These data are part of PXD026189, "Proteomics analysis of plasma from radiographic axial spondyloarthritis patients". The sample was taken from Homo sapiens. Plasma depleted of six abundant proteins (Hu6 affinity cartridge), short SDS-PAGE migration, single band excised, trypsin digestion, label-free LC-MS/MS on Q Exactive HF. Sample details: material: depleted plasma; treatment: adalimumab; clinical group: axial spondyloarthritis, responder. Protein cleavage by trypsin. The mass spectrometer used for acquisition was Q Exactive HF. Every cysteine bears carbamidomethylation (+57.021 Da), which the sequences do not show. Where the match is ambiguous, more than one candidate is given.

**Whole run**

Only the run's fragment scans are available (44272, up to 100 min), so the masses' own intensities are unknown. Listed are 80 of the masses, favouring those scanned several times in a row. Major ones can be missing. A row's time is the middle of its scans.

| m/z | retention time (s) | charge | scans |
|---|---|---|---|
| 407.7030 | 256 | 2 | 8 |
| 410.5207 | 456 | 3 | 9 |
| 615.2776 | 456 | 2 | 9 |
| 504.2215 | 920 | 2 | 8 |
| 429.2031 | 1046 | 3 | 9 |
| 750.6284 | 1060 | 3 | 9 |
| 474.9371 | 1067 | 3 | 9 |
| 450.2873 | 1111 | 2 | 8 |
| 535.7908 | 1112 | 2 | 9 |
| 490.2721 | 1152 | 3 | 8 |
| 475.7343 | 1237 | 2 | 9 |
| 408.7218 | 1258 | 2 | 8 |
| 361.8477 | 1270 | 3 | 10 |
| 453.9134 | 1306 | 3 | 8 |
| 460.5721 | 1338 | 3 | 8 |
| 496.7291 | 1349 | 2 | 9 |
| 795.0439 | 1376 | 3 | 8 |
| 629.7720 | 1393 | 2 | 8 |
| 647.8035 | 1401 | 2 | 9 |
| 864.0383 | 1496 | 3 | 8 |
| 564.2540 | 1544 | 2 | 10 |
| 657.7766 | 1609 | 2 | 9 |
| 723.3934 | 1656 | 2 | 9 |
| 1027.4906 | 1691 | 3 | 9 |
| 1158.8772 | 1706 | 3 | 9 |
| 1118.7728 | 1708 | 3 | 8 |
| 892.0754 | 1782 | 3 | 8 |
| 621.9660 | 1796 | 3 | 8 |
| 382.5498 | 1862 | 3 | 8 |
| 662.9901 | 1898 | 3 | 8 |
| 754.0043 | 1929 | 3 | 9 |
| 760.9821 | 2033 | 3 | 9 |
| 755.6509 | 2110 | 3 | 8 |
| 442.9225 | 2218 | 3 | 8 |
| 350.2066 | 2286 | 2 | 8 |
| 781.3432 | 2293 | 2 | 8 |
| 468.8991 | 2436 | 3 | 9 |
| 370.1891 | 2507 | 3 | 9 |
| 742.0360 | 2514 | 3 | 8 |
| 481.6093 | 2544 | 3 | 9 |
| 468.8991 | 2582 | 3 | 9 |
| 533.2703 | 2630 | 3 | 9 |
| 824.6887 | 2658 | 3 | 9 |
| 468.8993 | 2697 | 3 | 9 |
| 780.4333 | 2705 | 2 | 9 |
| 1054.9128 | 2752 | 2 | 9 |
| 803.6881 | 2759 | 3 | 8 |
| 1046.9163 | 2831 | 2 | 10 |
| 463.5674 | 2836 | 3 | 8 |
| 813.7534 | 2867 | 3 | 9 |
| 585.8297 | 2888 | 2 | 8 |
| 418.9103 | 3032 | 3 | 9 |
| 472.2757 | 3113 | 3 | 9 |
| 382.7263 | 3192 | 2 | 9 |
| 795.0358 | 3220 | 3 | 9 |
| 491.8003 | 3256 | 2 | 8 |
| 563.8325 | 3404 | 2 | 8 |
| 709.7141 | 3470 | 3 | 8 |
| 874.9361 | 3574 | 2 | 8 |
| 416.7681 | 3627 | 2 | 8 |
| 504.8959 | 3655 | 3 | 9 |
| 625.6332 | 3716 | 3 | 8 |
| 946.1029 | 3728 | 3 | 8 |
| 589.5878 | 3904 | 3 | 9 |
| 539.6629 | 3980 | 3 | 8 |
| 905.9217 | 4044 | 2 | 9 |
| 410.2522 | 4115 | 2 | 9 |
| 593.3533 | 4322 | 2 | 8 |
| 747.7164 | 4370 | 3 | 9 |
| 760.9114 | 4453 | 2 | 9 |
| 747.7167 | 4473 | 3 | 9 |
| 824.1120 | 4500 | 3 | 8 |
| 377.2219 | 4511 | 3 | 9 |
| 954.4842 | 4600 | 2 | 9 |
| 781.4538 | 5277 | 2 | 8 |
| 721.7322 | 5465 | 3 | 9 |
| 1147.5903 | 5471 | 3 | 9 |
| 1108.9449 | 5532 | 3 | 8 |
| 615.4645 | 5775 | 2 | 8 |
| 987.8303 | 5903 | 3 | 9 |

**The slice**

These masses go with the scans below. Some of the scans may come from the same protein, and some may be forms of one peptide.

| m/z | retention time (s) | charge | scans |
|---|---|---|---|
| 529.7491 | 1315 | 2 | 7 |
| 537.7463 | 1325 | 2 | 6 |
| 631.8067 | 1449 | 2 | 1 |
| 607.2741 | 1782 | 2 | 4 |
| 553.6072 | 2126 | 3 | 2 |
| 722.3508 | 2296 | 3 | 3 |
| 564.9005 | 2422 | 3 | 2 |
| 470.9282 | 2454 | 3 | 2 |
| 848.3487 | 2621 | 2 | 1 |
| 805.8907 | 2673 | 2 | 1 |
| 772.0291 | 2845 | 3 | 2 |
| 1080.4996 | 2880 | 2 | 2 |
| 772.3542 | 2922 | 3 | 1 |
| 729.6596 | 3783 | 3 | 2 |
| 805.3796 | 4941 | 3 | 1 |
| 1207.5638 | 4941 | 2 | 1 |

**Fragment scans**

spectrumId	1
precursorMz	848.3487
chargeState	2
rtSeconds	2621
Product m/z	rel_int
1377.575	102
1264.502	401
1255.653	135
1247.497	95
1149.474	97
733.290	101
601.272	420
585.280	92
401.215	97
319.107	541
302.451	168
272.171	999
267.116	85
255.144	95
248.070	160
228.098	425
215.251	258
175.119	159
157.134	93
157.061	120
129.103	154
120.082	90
Peak assignments: y1 at 175.119, y2 at 272.171, y3 at 401.215, y8 at 1149.474, y9 at 1264.502, y10 at 1377.575, b2 at 248.070, b3 at 319.107, y2-NH3 at 255.144, y4-H2O at 601.272
Best hit: SCALDQNCQW(diox)EPR - good, 85% or something else - speculative, 15%

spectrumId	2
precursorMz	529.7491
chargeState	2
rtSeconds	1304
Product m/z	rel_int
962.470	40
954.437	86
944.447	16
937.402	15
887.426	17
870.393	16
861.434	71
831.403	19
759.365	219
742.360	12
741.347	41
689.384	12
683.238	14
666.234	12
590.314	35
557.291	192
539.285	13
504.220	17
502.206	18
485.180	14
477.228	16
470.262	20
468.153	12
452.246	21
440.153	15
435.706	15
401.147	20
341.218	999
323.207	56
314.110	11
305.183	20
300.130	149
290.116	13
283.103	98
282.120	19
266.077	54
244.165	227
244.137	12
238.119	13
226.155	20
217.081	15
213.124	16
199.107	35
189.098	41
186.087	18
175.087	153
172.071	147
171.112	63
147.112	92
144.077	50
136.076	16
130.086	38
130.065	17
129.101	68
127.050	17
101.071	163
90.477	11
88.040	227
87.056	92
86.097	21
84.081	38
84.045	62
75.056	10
Peak assignments: y1 at 147.112, y2 at 244.165, y3 at 341.218, y4 at 470.262, y5 at 557.291, y6 at 759.365, y7 at 887.426, y8 at 944.447, b2 at 172.071, b3 at 300.130, b4 at 502.206, y1-H2O at 129.101, y1-NH3 at 130.086, y2-H2O at 226.155, y3-H2O at 323.207, y4-H2O at 452.246, y5-H2O at 539.285, y7-NH3 at 870.393, y7-NH3++ at 435.706, b3-H2O at 282.120, b3-NH3 at 283.103, b4-NH3 at 485.180, a1 at 87.056, a2 at 144.077, int. GQ at 186.087, int. SE at 217.081, int. W(ox)S at 290.116, Imm-E-H2O at 84.045, Imm-K-NH3 at 84.081, Imm-Q at 101.071
Best hit: NGQW(ox)SEPPK - good, 90%

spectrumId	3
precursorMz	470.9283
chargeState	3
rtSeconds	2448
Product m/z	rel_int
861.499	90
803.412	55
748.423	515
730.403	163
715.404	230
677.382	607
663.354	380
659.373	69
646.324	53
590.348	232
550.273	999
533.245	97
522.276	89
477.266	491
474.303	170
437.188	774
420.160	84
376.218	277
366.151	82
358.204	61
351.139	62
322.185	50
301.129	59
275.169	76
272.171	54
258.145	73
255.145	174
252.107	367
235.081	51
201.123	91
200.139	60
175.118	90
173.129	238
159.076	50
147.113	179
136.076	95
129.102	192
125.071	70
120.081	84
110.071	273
Peak assignments: y1 at 147.113, y2 at 275.169, y3 at 376.218, y4 at 477.266, y5 at 590.348, y6 at 677.382, y7 at 748.423, y8 at 861.499, b2 at 252.107, b3 at 366.151, b4 at 437.188, b5 at 550.273, b6 at 663.354, y1-H2O at 129.102, y2-NH3 at 258.145, y3-H2O at 358.204, y6-H2O at 659.373, y7-H2O at 730.403, b2-NH3 at 235.081, b4-NH3 at 420.160, b5-NH3 at 533.245, b6-NH3 at 646.324, b8-H2O at 803.412, a5 at 522.276, int. AS at 159.076, int. SL-CO at 173.129, int. SL at 201.123, Imm-H at 110.071
Best hit: NHNALLASLTTQK - firm, 99%

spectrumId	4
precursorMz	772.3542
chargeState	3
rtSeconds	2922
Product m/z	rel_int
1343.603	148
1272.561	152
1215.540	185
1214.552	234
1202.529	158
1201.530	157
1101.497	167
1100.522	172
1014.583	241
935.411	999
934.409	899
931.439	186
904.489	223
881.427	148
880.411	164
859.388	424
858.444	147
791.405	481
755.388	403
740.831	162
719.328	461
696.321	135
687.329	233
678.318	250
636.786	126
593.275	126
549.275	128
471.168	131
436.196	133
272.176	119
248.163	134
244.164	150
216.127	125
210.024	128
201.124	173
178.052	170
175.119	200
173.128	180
Peak assignments: y7 at 880.411, y9 at 1100.522, y10 at 1214.552, y11 at 1343.603, b5 at 696.321, b6 at 859.388, b8 at 1101.497, b9 at 1215.540, b10 at 1272.561, b10++ at 636.786, b5-H2O at 678.318, int. CYF at 471.168
Best hit: KCYFPYLENGYNQ(deam)NYGRK - speculative, 20% or KCYFPYLENGYNQNYGR(cit)K - speculative, 20% or KCYFPYLENGYN(deam)QNYGRK - speculative, 10% or KCYFPYLENGYNQN(deam)YGRK - speculative, 5% or something else - tentative, 45%
The fragments leave the site open.

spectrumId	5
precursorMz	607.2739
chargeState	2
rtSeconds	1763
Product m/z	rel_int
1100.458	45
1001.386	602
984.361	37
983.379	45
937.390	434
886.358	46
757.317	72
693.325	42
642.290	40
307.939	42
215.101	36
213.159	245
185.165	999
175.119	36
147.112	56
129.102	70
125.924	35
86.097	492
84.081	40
Peak assignments: y1 at 147.112, y5 at 642.290, y6 at 757.317, y7 at 886.358, y8 at 1001.386, y9 at 1100.458, b2 at 213.159, y1-H2O at 129.102, y8-CH4SO at 937.390, y8-H2O at 983.379, y8-NH3 at 984.361, a2 at 185.165, int. VD at 215.101, Imm-K-NH3 at 84.081, Imm-L/I at 86.097
Best hit: LVDEDM(ox)NSFK - firm, 99%

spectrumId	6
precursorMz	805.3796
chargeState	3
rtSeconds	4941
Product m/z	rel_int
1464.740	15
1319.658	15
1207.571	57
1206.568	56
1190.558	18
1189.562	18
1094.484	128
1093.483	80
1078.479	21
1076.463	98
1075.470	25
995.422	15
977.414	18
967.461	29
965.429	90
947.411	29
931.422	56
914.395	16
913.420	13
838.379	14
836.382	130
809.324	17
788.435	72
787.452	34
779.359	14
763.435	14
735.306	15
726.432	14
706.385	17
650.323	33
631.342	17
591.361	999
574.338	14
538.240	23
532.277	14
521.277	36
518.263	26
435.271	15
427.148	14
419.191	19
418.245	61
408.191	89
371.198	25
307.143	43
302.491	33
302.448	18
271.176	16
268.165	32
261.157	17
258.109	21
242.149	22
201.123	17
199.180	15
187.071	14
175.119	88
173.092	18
Peak assignments: y2 at 307.143, y3 at 408.191, y4 at 521.277, y5 at 650.323, y6 at 779.359, y7 at 836.382, y8 at 965.429, y9 at 1093.483, y10 at 1206.568, y11 at 1319.658, b8 at 931.422, b9 at 1094.484, b10 at 1207.571, y8-H2O at 947.411, y9-H2O at 1075.470, y9-H2O++ at 538.240, b3-H2O at 268.165, b8-H2O at 913.420, b8-NH3 at 914.395, b9-H2O at 1076.463, b10-H2O at 1189.562, b10-NH3 at 1190.558
Best hit: VSVLCQ(deam)ENYLIQEGEEITCK as its M+1 isotope - good, 90%

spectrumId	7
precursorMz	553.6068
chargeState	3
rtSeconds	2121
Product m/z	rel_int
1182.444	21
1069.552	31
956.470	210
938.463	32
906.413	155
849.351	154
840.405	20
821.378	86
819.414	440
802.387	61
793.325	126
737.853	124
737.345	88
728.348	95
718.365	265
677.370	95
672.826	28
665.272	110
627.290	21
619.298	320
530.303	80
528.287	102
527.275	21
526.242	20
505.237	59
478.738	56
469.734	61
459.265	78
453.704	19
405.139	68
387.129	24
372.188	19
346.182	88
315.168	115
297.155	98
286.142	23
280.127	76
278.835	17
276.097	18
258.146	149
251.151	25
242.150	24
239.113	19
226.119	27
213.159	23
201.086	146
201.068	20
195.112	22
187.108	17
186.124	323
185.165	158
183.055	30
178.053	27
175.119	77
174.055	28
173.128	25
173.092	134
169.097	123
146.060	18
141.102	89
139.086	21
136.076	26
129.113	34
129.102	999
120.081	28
Peak assignments: y1 at 175.119, y3 at 346.182, y4 at 459.265, y5 at 619.298, y6 at 718.365, y7 at 819.414, y8 at 956.470, y8++ at 478.738, y9 at 1069.552, y11++ at 672.826, y12++ at 737.345, b2 at 186.124, b3 at 315.168, b4 at 372.188, b7 at 840.405, y7-NH3 at 802.387, y8-H2O at 938.463, y8-H2O++ at 469.734, y12-H2O++ at 728.348, b2-NH3 at 169.097, b3-H2O at 297.155, int. HT at 239.113, int. IH at 251.151, int. KE at 258.146, int. GW(diox) at 276.097, int. EGW(diox)-H2O at 387.129, int. EGW(diox) at 405.139, int. GW(diox)IH at 526.242, Imm-R at 129.113, y12++ iso1 at 737.853
Best hit: GKEGW(diox)IHTVCINGR - good, 90%

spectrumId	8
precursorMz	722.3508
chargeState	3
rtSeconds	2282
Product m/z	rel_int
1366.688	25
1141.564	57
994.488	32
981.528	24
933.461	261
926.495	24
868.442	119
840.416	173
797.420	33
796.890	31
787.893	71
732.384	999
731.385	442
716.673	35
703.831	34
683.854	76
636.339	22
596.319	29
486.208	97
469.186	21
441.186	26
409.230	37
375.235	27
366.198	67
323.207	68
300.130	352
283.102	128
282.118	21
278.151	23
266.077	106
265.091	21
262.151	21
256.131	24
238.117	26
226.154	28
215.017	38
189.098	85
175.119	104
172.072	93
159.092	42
Peak assignments: y1 at 175.119, y2 at 262.151, y3 at 375.235, y6 at 731.385, y6++ at 366.198, y7 at 868.442, y8 at 981.528, y9 at 1141.564, y11++ at 683.854, y12++ at 732.384, y14++ at 840.416, y15++ at 933.461, b2 at 172.072, b3 at 300.130, b4 at 486.208, y13-H2O++ at 787.893, b3-H2O at 282.118, b3-NH3 at 283.102, b4-NH3 at 469.186, parent-NH3+++ at 716.673, int. PK at 226.154, int. PPK at 323.207, int. PPKCL at 596.319, Imm-W at 159.092
Best hit: NGQWSEPPKCLHPCVISR - firm, 99%

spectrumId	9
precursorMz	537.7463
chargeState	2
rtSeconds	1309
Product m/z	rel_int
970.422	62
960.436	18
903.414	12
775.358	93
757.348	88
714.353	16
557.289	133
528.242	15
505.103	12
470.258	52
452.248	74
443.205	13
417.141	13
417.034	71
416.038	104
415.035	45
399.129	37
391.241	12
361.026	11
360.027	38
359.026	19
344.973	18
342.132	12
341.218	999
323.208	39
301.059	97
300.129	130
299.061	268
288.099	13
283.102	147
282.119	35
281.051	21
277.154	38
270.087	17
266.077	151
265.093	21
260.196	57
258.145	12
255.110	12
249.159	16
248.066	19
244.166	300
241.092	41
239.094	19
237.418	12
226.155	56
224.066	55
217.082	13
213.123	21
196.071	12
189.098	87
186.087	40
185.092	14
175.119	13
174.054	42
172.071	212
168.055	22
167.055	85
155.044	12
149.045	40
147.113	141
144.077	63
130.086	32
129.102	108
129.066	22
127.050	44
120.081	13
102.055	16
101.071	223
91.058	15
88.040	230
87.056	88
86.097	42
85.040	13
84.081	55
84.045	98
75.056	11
Against scan 2, this peptide measures about 15.99 Da heavier. Recurring here: scan 2's b2, b3, y1, y2, y3, y4 and y5. Moved by the same mass: scan 2's y6 to 775.358, y7 to 903.414, y8 to 960.436.
Peak assignments: y1 at 147.113, y2 at 244.166, y3 at 341.218, y4 at 470.258, y5 at 557.289, y6 at 775.358, y7 at 903.414, y8 at 960.436, b2 at 172.071, b3 at 300.129, y1-H2O at 129.102, y1-NH3 at 130.086, y2-H2O at 226.155, y3-H2O at 323.208, y4-H2O at 452.248, y6-H2O at 757.348, y7-H2O++ at 443.205, b2-NH3 at 155.044, b3-H2O at 282.119, b3-NH3 at 283.102, a1 at 87.056, a2 at 144.077, int. GQ at 186.087, int. SE at 217.082, Imm-E-H2O at 84.045, Imm-K-NH3 at 84.081, Imm-Q at 101.071, Imm-E at 102.055
Best hit: NGQW(diox)SEPPK - good, 90%

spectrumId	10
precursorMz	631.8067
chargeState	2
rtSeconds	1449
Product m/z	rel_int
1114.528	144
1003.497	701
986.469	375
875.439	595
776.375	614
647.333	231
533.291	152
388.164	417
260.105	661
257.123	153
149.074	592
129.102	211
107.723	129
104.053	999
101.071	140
Peak assignments: y5 at 533.291, y6 at 647.333, y7 at 776.375, y8 at 875.439, y9 at 1003.497, b2 at 260.105, b3 at 388.164, y1-H2O at 129.102, y9-NH3 at 986.469, y10-NH3 at 1114.528, int. QQ at 257.123, Imm-Q at 101.071, Imm-M at 104.053
Best hit: MQQVENGLSEK - firm, 99%

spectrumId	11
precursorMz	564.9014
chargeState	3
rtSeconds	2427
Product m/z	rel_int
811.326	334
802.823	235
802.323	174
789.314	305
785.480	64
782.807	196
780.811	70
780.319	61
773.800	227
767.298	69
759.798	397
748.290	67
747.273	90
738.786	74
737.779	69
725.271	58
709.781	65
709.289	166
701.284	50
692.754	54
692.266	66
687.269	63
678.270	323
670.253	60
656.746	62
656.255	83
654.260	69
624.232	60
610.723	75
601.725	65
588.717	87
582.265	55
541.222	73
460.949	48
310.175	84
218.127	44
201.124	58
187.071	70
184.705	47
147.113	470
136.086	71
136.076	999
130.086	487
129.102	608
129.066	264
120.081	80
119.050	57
Peak assignments: y1 at 147.113, y2 at 310.175, y12++ at 782.807, y13++ at 811.326, y13+++ at 541.222, b2 at 129.066, b6 at 624.232, y1-H2O at 129.102, y1-NH3 at 130.086, y12-H2O++ at 773.800, y13-H2O++ at 802.323, y13-NH3++ at 802.823, int. VT at 201.124, Imm-Y at 136.076
Best hit: AGEQVTYTCATYYK plus a calcium ion in place of two protons (+37.947 Da), site not determined - speculative, 35% or something else - fair, 65%

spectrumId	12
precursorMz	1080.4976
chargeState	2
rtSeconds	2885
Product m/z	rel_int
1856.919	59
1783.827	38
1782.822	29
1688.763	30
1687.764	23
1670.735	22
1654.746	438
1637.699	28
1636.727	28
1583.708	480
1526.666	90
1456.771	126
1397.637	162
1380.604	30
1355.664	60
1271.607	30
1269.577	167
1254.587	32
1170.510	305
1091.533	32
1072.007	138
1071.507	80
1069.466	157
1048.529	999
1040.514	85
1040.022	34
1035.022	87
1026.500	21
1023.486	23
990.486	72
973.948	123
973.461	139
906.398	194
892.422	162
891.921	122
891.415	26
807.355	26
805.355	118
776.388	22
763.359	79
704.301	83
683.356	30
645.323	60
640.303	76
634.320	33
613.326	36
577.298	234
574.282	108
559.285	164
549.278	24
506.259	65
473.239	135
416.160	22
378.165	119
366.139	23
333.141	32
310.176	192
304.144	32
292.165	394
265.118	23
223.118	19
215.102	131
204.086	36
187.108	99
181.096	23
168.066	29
Peak assignments: y2 at 310.176, y3 at 473.239, y4 at 574.282, y5 at 645.323, y6 at 805.355, y7 at 906.398, y8 at 1069.466, y9 at 1170.510, y10 at 1269.577, y11 at 1397.637, y12 at 1526.666, y13 at 1583.708, y14 at 1654.746, y15 at 1782.822, y15++ at 891.921, y16++ at 973.461, b2 at 215.102, b3 at 378.165, b4 at 506.259, b5 at 577.298, b6 at 634.320, b7 at 763.359, b8 at 891.415, b9 at 990.486, b10 at 1091.533, b11 at 1254.587, b15 at 1687.764, y2-H2O at 292.165, y11-NH3 at 1380.604, y14-H2O at 1636.727, y14-NH3 at 1637.699, b5-H2O at 559.285, b15-NH3 at 1670.735, a2 at 187.108, parent-H2O++ at 1071.507, int. TY at 265.118, y15++ iso1 at 892.422, parent-H2O++ iso1 at 1072.007, b15 iso1 at 1688.763, y15 iso1 at 1783.827
Best hit: DVYKAGEQVTYTCATYYK - firm, 99%

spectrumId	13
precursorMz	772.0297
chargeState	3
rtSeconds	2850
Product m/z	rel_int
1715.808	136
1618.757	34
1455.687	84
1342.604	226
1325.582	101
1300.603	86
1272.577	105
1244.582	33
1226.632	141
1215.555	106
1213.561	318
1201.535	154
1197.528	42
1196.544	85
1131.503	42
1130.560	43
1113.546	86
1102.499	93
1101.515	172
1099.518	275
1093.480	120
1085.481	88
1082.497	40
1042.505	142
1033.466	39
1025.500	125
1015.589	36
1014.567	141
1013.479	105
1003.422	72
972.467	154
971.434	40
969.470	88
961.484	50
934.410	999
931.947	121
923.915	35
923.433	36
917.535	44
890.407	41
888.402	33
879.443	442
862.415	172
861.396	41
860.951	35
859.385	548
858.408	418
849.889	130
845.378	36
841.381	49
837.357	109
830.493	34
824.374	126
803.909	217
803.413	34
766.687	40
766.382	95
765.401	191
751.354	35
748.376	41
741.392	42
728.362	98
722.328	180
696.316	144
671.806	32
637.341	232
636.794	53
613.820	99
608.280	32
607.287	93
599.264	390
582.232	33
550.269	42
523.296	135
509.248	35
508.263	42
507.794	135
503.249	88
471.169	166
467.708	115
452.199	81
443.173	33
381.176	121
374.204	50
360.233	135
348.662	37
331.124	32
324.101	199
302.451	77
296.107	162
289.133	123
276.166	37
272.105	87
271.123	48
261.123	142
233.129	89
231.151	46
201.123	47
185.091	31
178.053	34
Peak assignments: y3 at 360.233, y4 at 523.296, y5 at 637.341, y6 at 765.401, y7 at 879.443, y8 at 1042.505, y9 at 1099.518, y9++ at 550.269, y10 at 1213.561, y10++ at 607.287, y11 at 1342.604, y11++ at 671.806, y12 at 1455.687, y12++ at 728.362, y13 at 1618.757, y14 at 1715.808, y14++ at 858.408, y15++ at 931.947, y16++ at 1013.479, y17++ at 1093.480, b2 at 289.133, b3 at 452.199, b4 at 599.264, b5 at 696.316, b5++ at 348.662, b6 at 859.385, b7 at 972.467, b8 at 1101.515, b9 at 1215.555, b9++ at 608.280, b10 at 1272.577, b10++ at 636.794, y6-NH3 at 748.376, y7-NH3 at 862.415, y8-NH3 at 1025.500, y9-NH3 at 1082.497, y10-NH3 at 1196.544, y11-NH3 at 1325.582, y14-NH3++ at 849.889, y15-NH3++ at 923.433, b2-H2O at 271.123, b2-NH3 at 272.105, b4-NH3 at 582.232, b6-H2O at 841.381, b9-H2O at 1197.528, a10 at 1244.582, int. PY-CO at 233.129, int. PY at 261.123, int. CY-CO at 296.107, int. CY at 324.101, int. PYL at 374.204, int. CYF at 471.169, int. PYLE at 503.249
Best hit: KCYFPYLENGYNQNYGRK - firm, 99%

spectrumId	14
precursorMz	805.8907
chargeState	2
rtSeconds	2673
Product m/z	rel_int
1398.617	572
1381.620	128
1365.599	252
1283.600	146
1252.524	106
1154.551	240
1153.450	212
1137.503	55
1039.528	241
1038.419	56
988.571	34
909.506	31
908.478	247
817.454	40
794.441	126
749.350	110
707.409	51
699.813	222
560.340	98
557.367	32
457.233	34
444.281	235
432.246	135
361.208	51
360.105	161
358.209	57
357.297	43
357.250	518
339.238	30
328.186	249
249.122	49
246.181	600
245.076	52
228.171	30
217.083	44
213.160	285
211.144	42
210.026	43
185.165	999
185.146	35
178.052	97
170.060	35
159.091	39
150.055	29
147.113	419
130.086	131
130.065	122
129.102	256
Against scan 5, the neutral mass is about 397.23 Da heavier. Shared peaks include scan 5's b2 and y1. Shifted by that mass: that scan's y5 to 1039.528 (y9 here), y6 to 1154.551 (y10 here), y7 to 1283.600 (y11 here), y8 to 1398.617 (y12 here).
Peak assignments: y1 at 147.113, y2 at 246.181, y3 at 361.208, y4 at 432.246, y5 at 560.340, y6 at 707.409, y7 at 794.441, y8 at 908.478, y9 at 1039.528, y10 at 1154.551, y11 at 1283.600, y12 at 1398.617, y12++ at 699.813, y13++ at 749.350, b2 at 213.160, b3 at 328.186, b4 at 457.233, b12 at 1365.599, y1-H2O at 129.102, y1-NH3 at 130.086, y2-H2O at 228.171, a2 at 185.165, int. DE-CO at 217.083, int. DE at 245.076, int. DED at 360.105
Best hit: LVDEDMNSFKADVK - firm, 99%

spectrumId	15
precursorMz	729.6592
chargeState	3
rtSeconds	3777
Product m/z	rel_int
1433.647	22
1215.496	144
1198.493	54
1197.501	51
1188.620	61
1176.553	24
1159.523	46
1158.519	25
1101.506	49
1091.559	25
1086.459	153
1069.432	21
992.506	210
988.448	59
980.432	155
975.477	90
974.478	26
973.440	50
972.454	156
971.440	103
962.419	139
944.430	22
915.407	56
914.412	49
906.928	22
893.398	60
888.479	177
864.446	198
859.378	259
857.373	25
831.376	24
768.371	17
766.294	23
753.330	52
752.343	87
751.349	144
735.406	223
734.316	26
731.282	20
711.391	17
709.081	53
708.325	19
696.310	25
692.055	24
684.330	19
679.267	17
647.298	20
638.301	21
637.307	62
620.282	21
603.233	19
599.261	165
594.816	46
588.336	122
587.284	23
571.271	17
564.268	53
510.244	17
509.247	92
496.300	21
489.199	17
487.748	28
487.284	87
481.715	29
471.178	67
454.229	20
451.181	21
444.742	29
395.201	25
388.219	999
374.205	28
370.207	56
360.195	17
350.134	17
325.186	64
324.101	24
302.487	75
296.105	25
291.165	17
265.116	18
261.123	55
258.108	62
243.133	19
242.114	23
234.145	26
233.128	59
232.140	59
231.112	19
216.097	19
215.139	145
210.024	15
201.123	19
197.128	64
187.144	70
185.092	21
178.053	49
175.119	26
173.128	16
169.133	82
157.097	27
Relative to scan 13, the neutral mass is about 127.11 Da lighter. The peaks in common include that scan's b4, b5, b6, b7 and b8. Shifted by that mass: scan 13's y10 to 1086.459 (y9 here), y11 to 1215.496 (y10 here).
Peak assignments: y1 at 175.119, y2 at 232.140, y3 at 395.201, y4 at 509.247, y5 at 637.307, y6 at 751.349, y7 at 914.412, y8 at 971.440, y9 at 1086.459, y10 at 1215.496, b4 at 599.261, b5 at 696.310, b6 at 859.378, b7 at 972.454, b8 at 1101.506, y5-NH3 at 620.282, y6-NH3 at 734.316, y9-NH3 at 1069.432, y10-H2O at 1197.501, y10-NH3 at 1198.493, a4 at 571.271, int. PYL at 374.205
Best hit: KCYFPYLEN(deam)GYNQNYGR - good, 90%

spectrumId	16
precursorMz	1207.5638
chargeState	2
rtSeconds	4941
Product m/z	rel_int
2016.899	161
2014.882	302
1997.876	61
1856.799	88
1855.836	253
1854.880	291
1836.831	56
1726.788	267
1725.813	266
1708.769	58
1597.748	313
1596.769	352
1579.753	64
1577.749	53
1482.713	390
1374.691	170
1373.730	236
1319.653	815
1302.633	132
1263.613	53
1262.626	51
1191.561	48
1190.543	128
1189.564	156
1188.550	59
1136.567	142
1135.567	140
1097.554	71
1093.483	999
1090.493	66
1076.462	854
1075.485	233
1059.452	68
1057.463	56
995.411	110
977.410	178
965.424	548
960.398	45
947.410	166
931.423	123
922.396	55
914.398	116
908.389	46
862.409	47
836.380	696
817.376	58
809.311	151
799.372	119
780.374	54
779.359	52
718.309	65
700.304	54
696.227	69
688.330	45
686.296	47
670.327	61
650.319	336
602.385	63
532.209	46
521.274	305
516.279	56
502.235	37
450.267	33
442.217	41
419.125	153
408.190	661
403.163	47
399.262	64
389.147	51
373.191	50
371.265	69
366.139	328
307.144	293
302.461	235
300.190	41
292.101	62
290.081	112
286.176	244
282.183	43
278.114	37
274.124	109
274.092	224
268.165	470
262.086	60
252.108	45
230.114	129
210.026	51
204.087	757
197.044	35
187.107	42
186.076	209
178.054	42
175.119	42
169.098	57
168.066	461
Peak assignments: y2 at 307.144, y3 at 408.190, y4 at 521.274, y5 at 650.319, y6 at 779.359, y7 at 836.380, y8 at 965.424, y9 at 1093.483, y11 at 1319.653, y12 at 1482.713, y13 at 1596.769, y14 at 1725.813, y16 at 2014.882, b2 at 187.107, b3 at 286.176, b4 at 399.262, b6 at 688.330, b7 at 817.376, b8 at 931.423, b13 at 1577.749, y8-H2O at 947.410, y9-H2O at 1075.485, y10-H2O at 1188.550, y14-NH3 at 1708.769, y15-H2O at 1836.831, b2-H2O at 169.098, b3-H2O at 268.165, b6-H2O at 670.327, b7-H2O at 799.372, b8-NH3 at 914.398, b9-H2O at 1076.462, b10-H2O at 1189.564, b10-NH3 at 1190.543, b11-H2O at 1302.633, a4 at 371.265, int. TC at 262.086, int. LC at 274.124, int. NY at 278.114, int. SVL-H2O at 282.183, int. CQ(deam) at 290.081, int. SVL at 300.190, int. VLC at 373.191, int. LCQ(deam) at 403.163, int. CQ(deam)E at 419.125, int. VLCQ(deam) at 502.235, int. LCQ(deam)E at 532.209
Best hit: VSVLCQ(deam)ENYLIQEGEEITCK as its M+1 isotope - fair, 80% or VSVLCQEN(deam)YLIQEGEEITCK as its M+1 isotope - speculative, 10%

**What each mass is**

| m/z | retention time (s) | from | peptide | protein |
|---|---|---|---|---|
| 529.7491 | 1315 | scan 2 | NGQW(ox)SEPPK | CFH (or a close relative) |
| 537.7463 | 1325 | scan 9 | NGQW(diox)SEPPK | CFH (or a close relative) |
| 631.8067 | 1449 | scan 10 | MQQVENGLSEK | SERPINA5 |
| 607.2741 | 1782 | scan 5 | LVDEDM(ox)NSFK | ITIH3 |
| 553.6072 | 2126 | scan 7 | GKEGW(diox)IHTVCINGR | CFH |
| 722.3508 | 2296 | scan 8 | NGQWSEPPKCLHPCVISR | CFH (or a close relative) |
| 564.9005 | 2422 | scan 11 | AGEQVTYTCATYYK plus a calcium ion in place of two protons (+37.947 Da), site not determined (only a guess) | CFH, if the peptide is right |
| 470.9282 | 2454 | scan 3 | NHNALLASLTTQK | ATRN |
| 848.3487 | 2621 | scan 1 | SCALDQNCQW(diox)EPR | ATRN |
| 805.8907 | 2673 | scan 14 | LVDEDMNSFKADVK | ITIH3 |
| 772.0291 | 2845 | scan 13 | KCYFPYLENGYNQNYGRK | CFH (or a close relative) |
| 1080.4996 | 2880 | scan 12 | DVYKAGEQVTYTCATYYK | CFH |
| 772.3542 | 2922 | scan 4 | KCYFPYLENGYNQ(deam)NYGRK (only a guess) | CFH (or a close relative), if the peptide is right |
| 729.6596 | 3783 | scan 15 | KCYFPYLEN(deam)GYNQNYGR | CFH (or a close relative) |
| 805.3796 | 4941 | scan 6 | VSVLCQ(deam)ENYLIQEGEEITCK as its M+1 isotope | CFH |
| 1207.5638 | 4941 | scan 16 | VSVLCQ(deam)ENYLIQEGEEITCK as its M+1 isotope (uncertain) | CFH |

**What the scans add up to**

- Scans 1 and 3: 2 peptides of Attractin (ATRN, O75882). These scans cover residues 764-776 and 818-830 of its 1429 residues.
- Scans 2, 6, 7, 8, 9, 12, 13, 15 and 16: 7 peptides of Complement factor H (CFH, P08603). These scans cover residues 388-405, 783-796, 835-854, 1006-1023 and 1154-1171 of its 1231 residues. 4 of the peptides could also come from a close relative. Scans 4 and 11 may belong here too.
- Scans 5 and 14: 2 peptides of Inter-alpha-trypsin inhibitor heavy chain H3 (ITIH3, Q06033). These scans cover residues 507-520 of its 890 residues.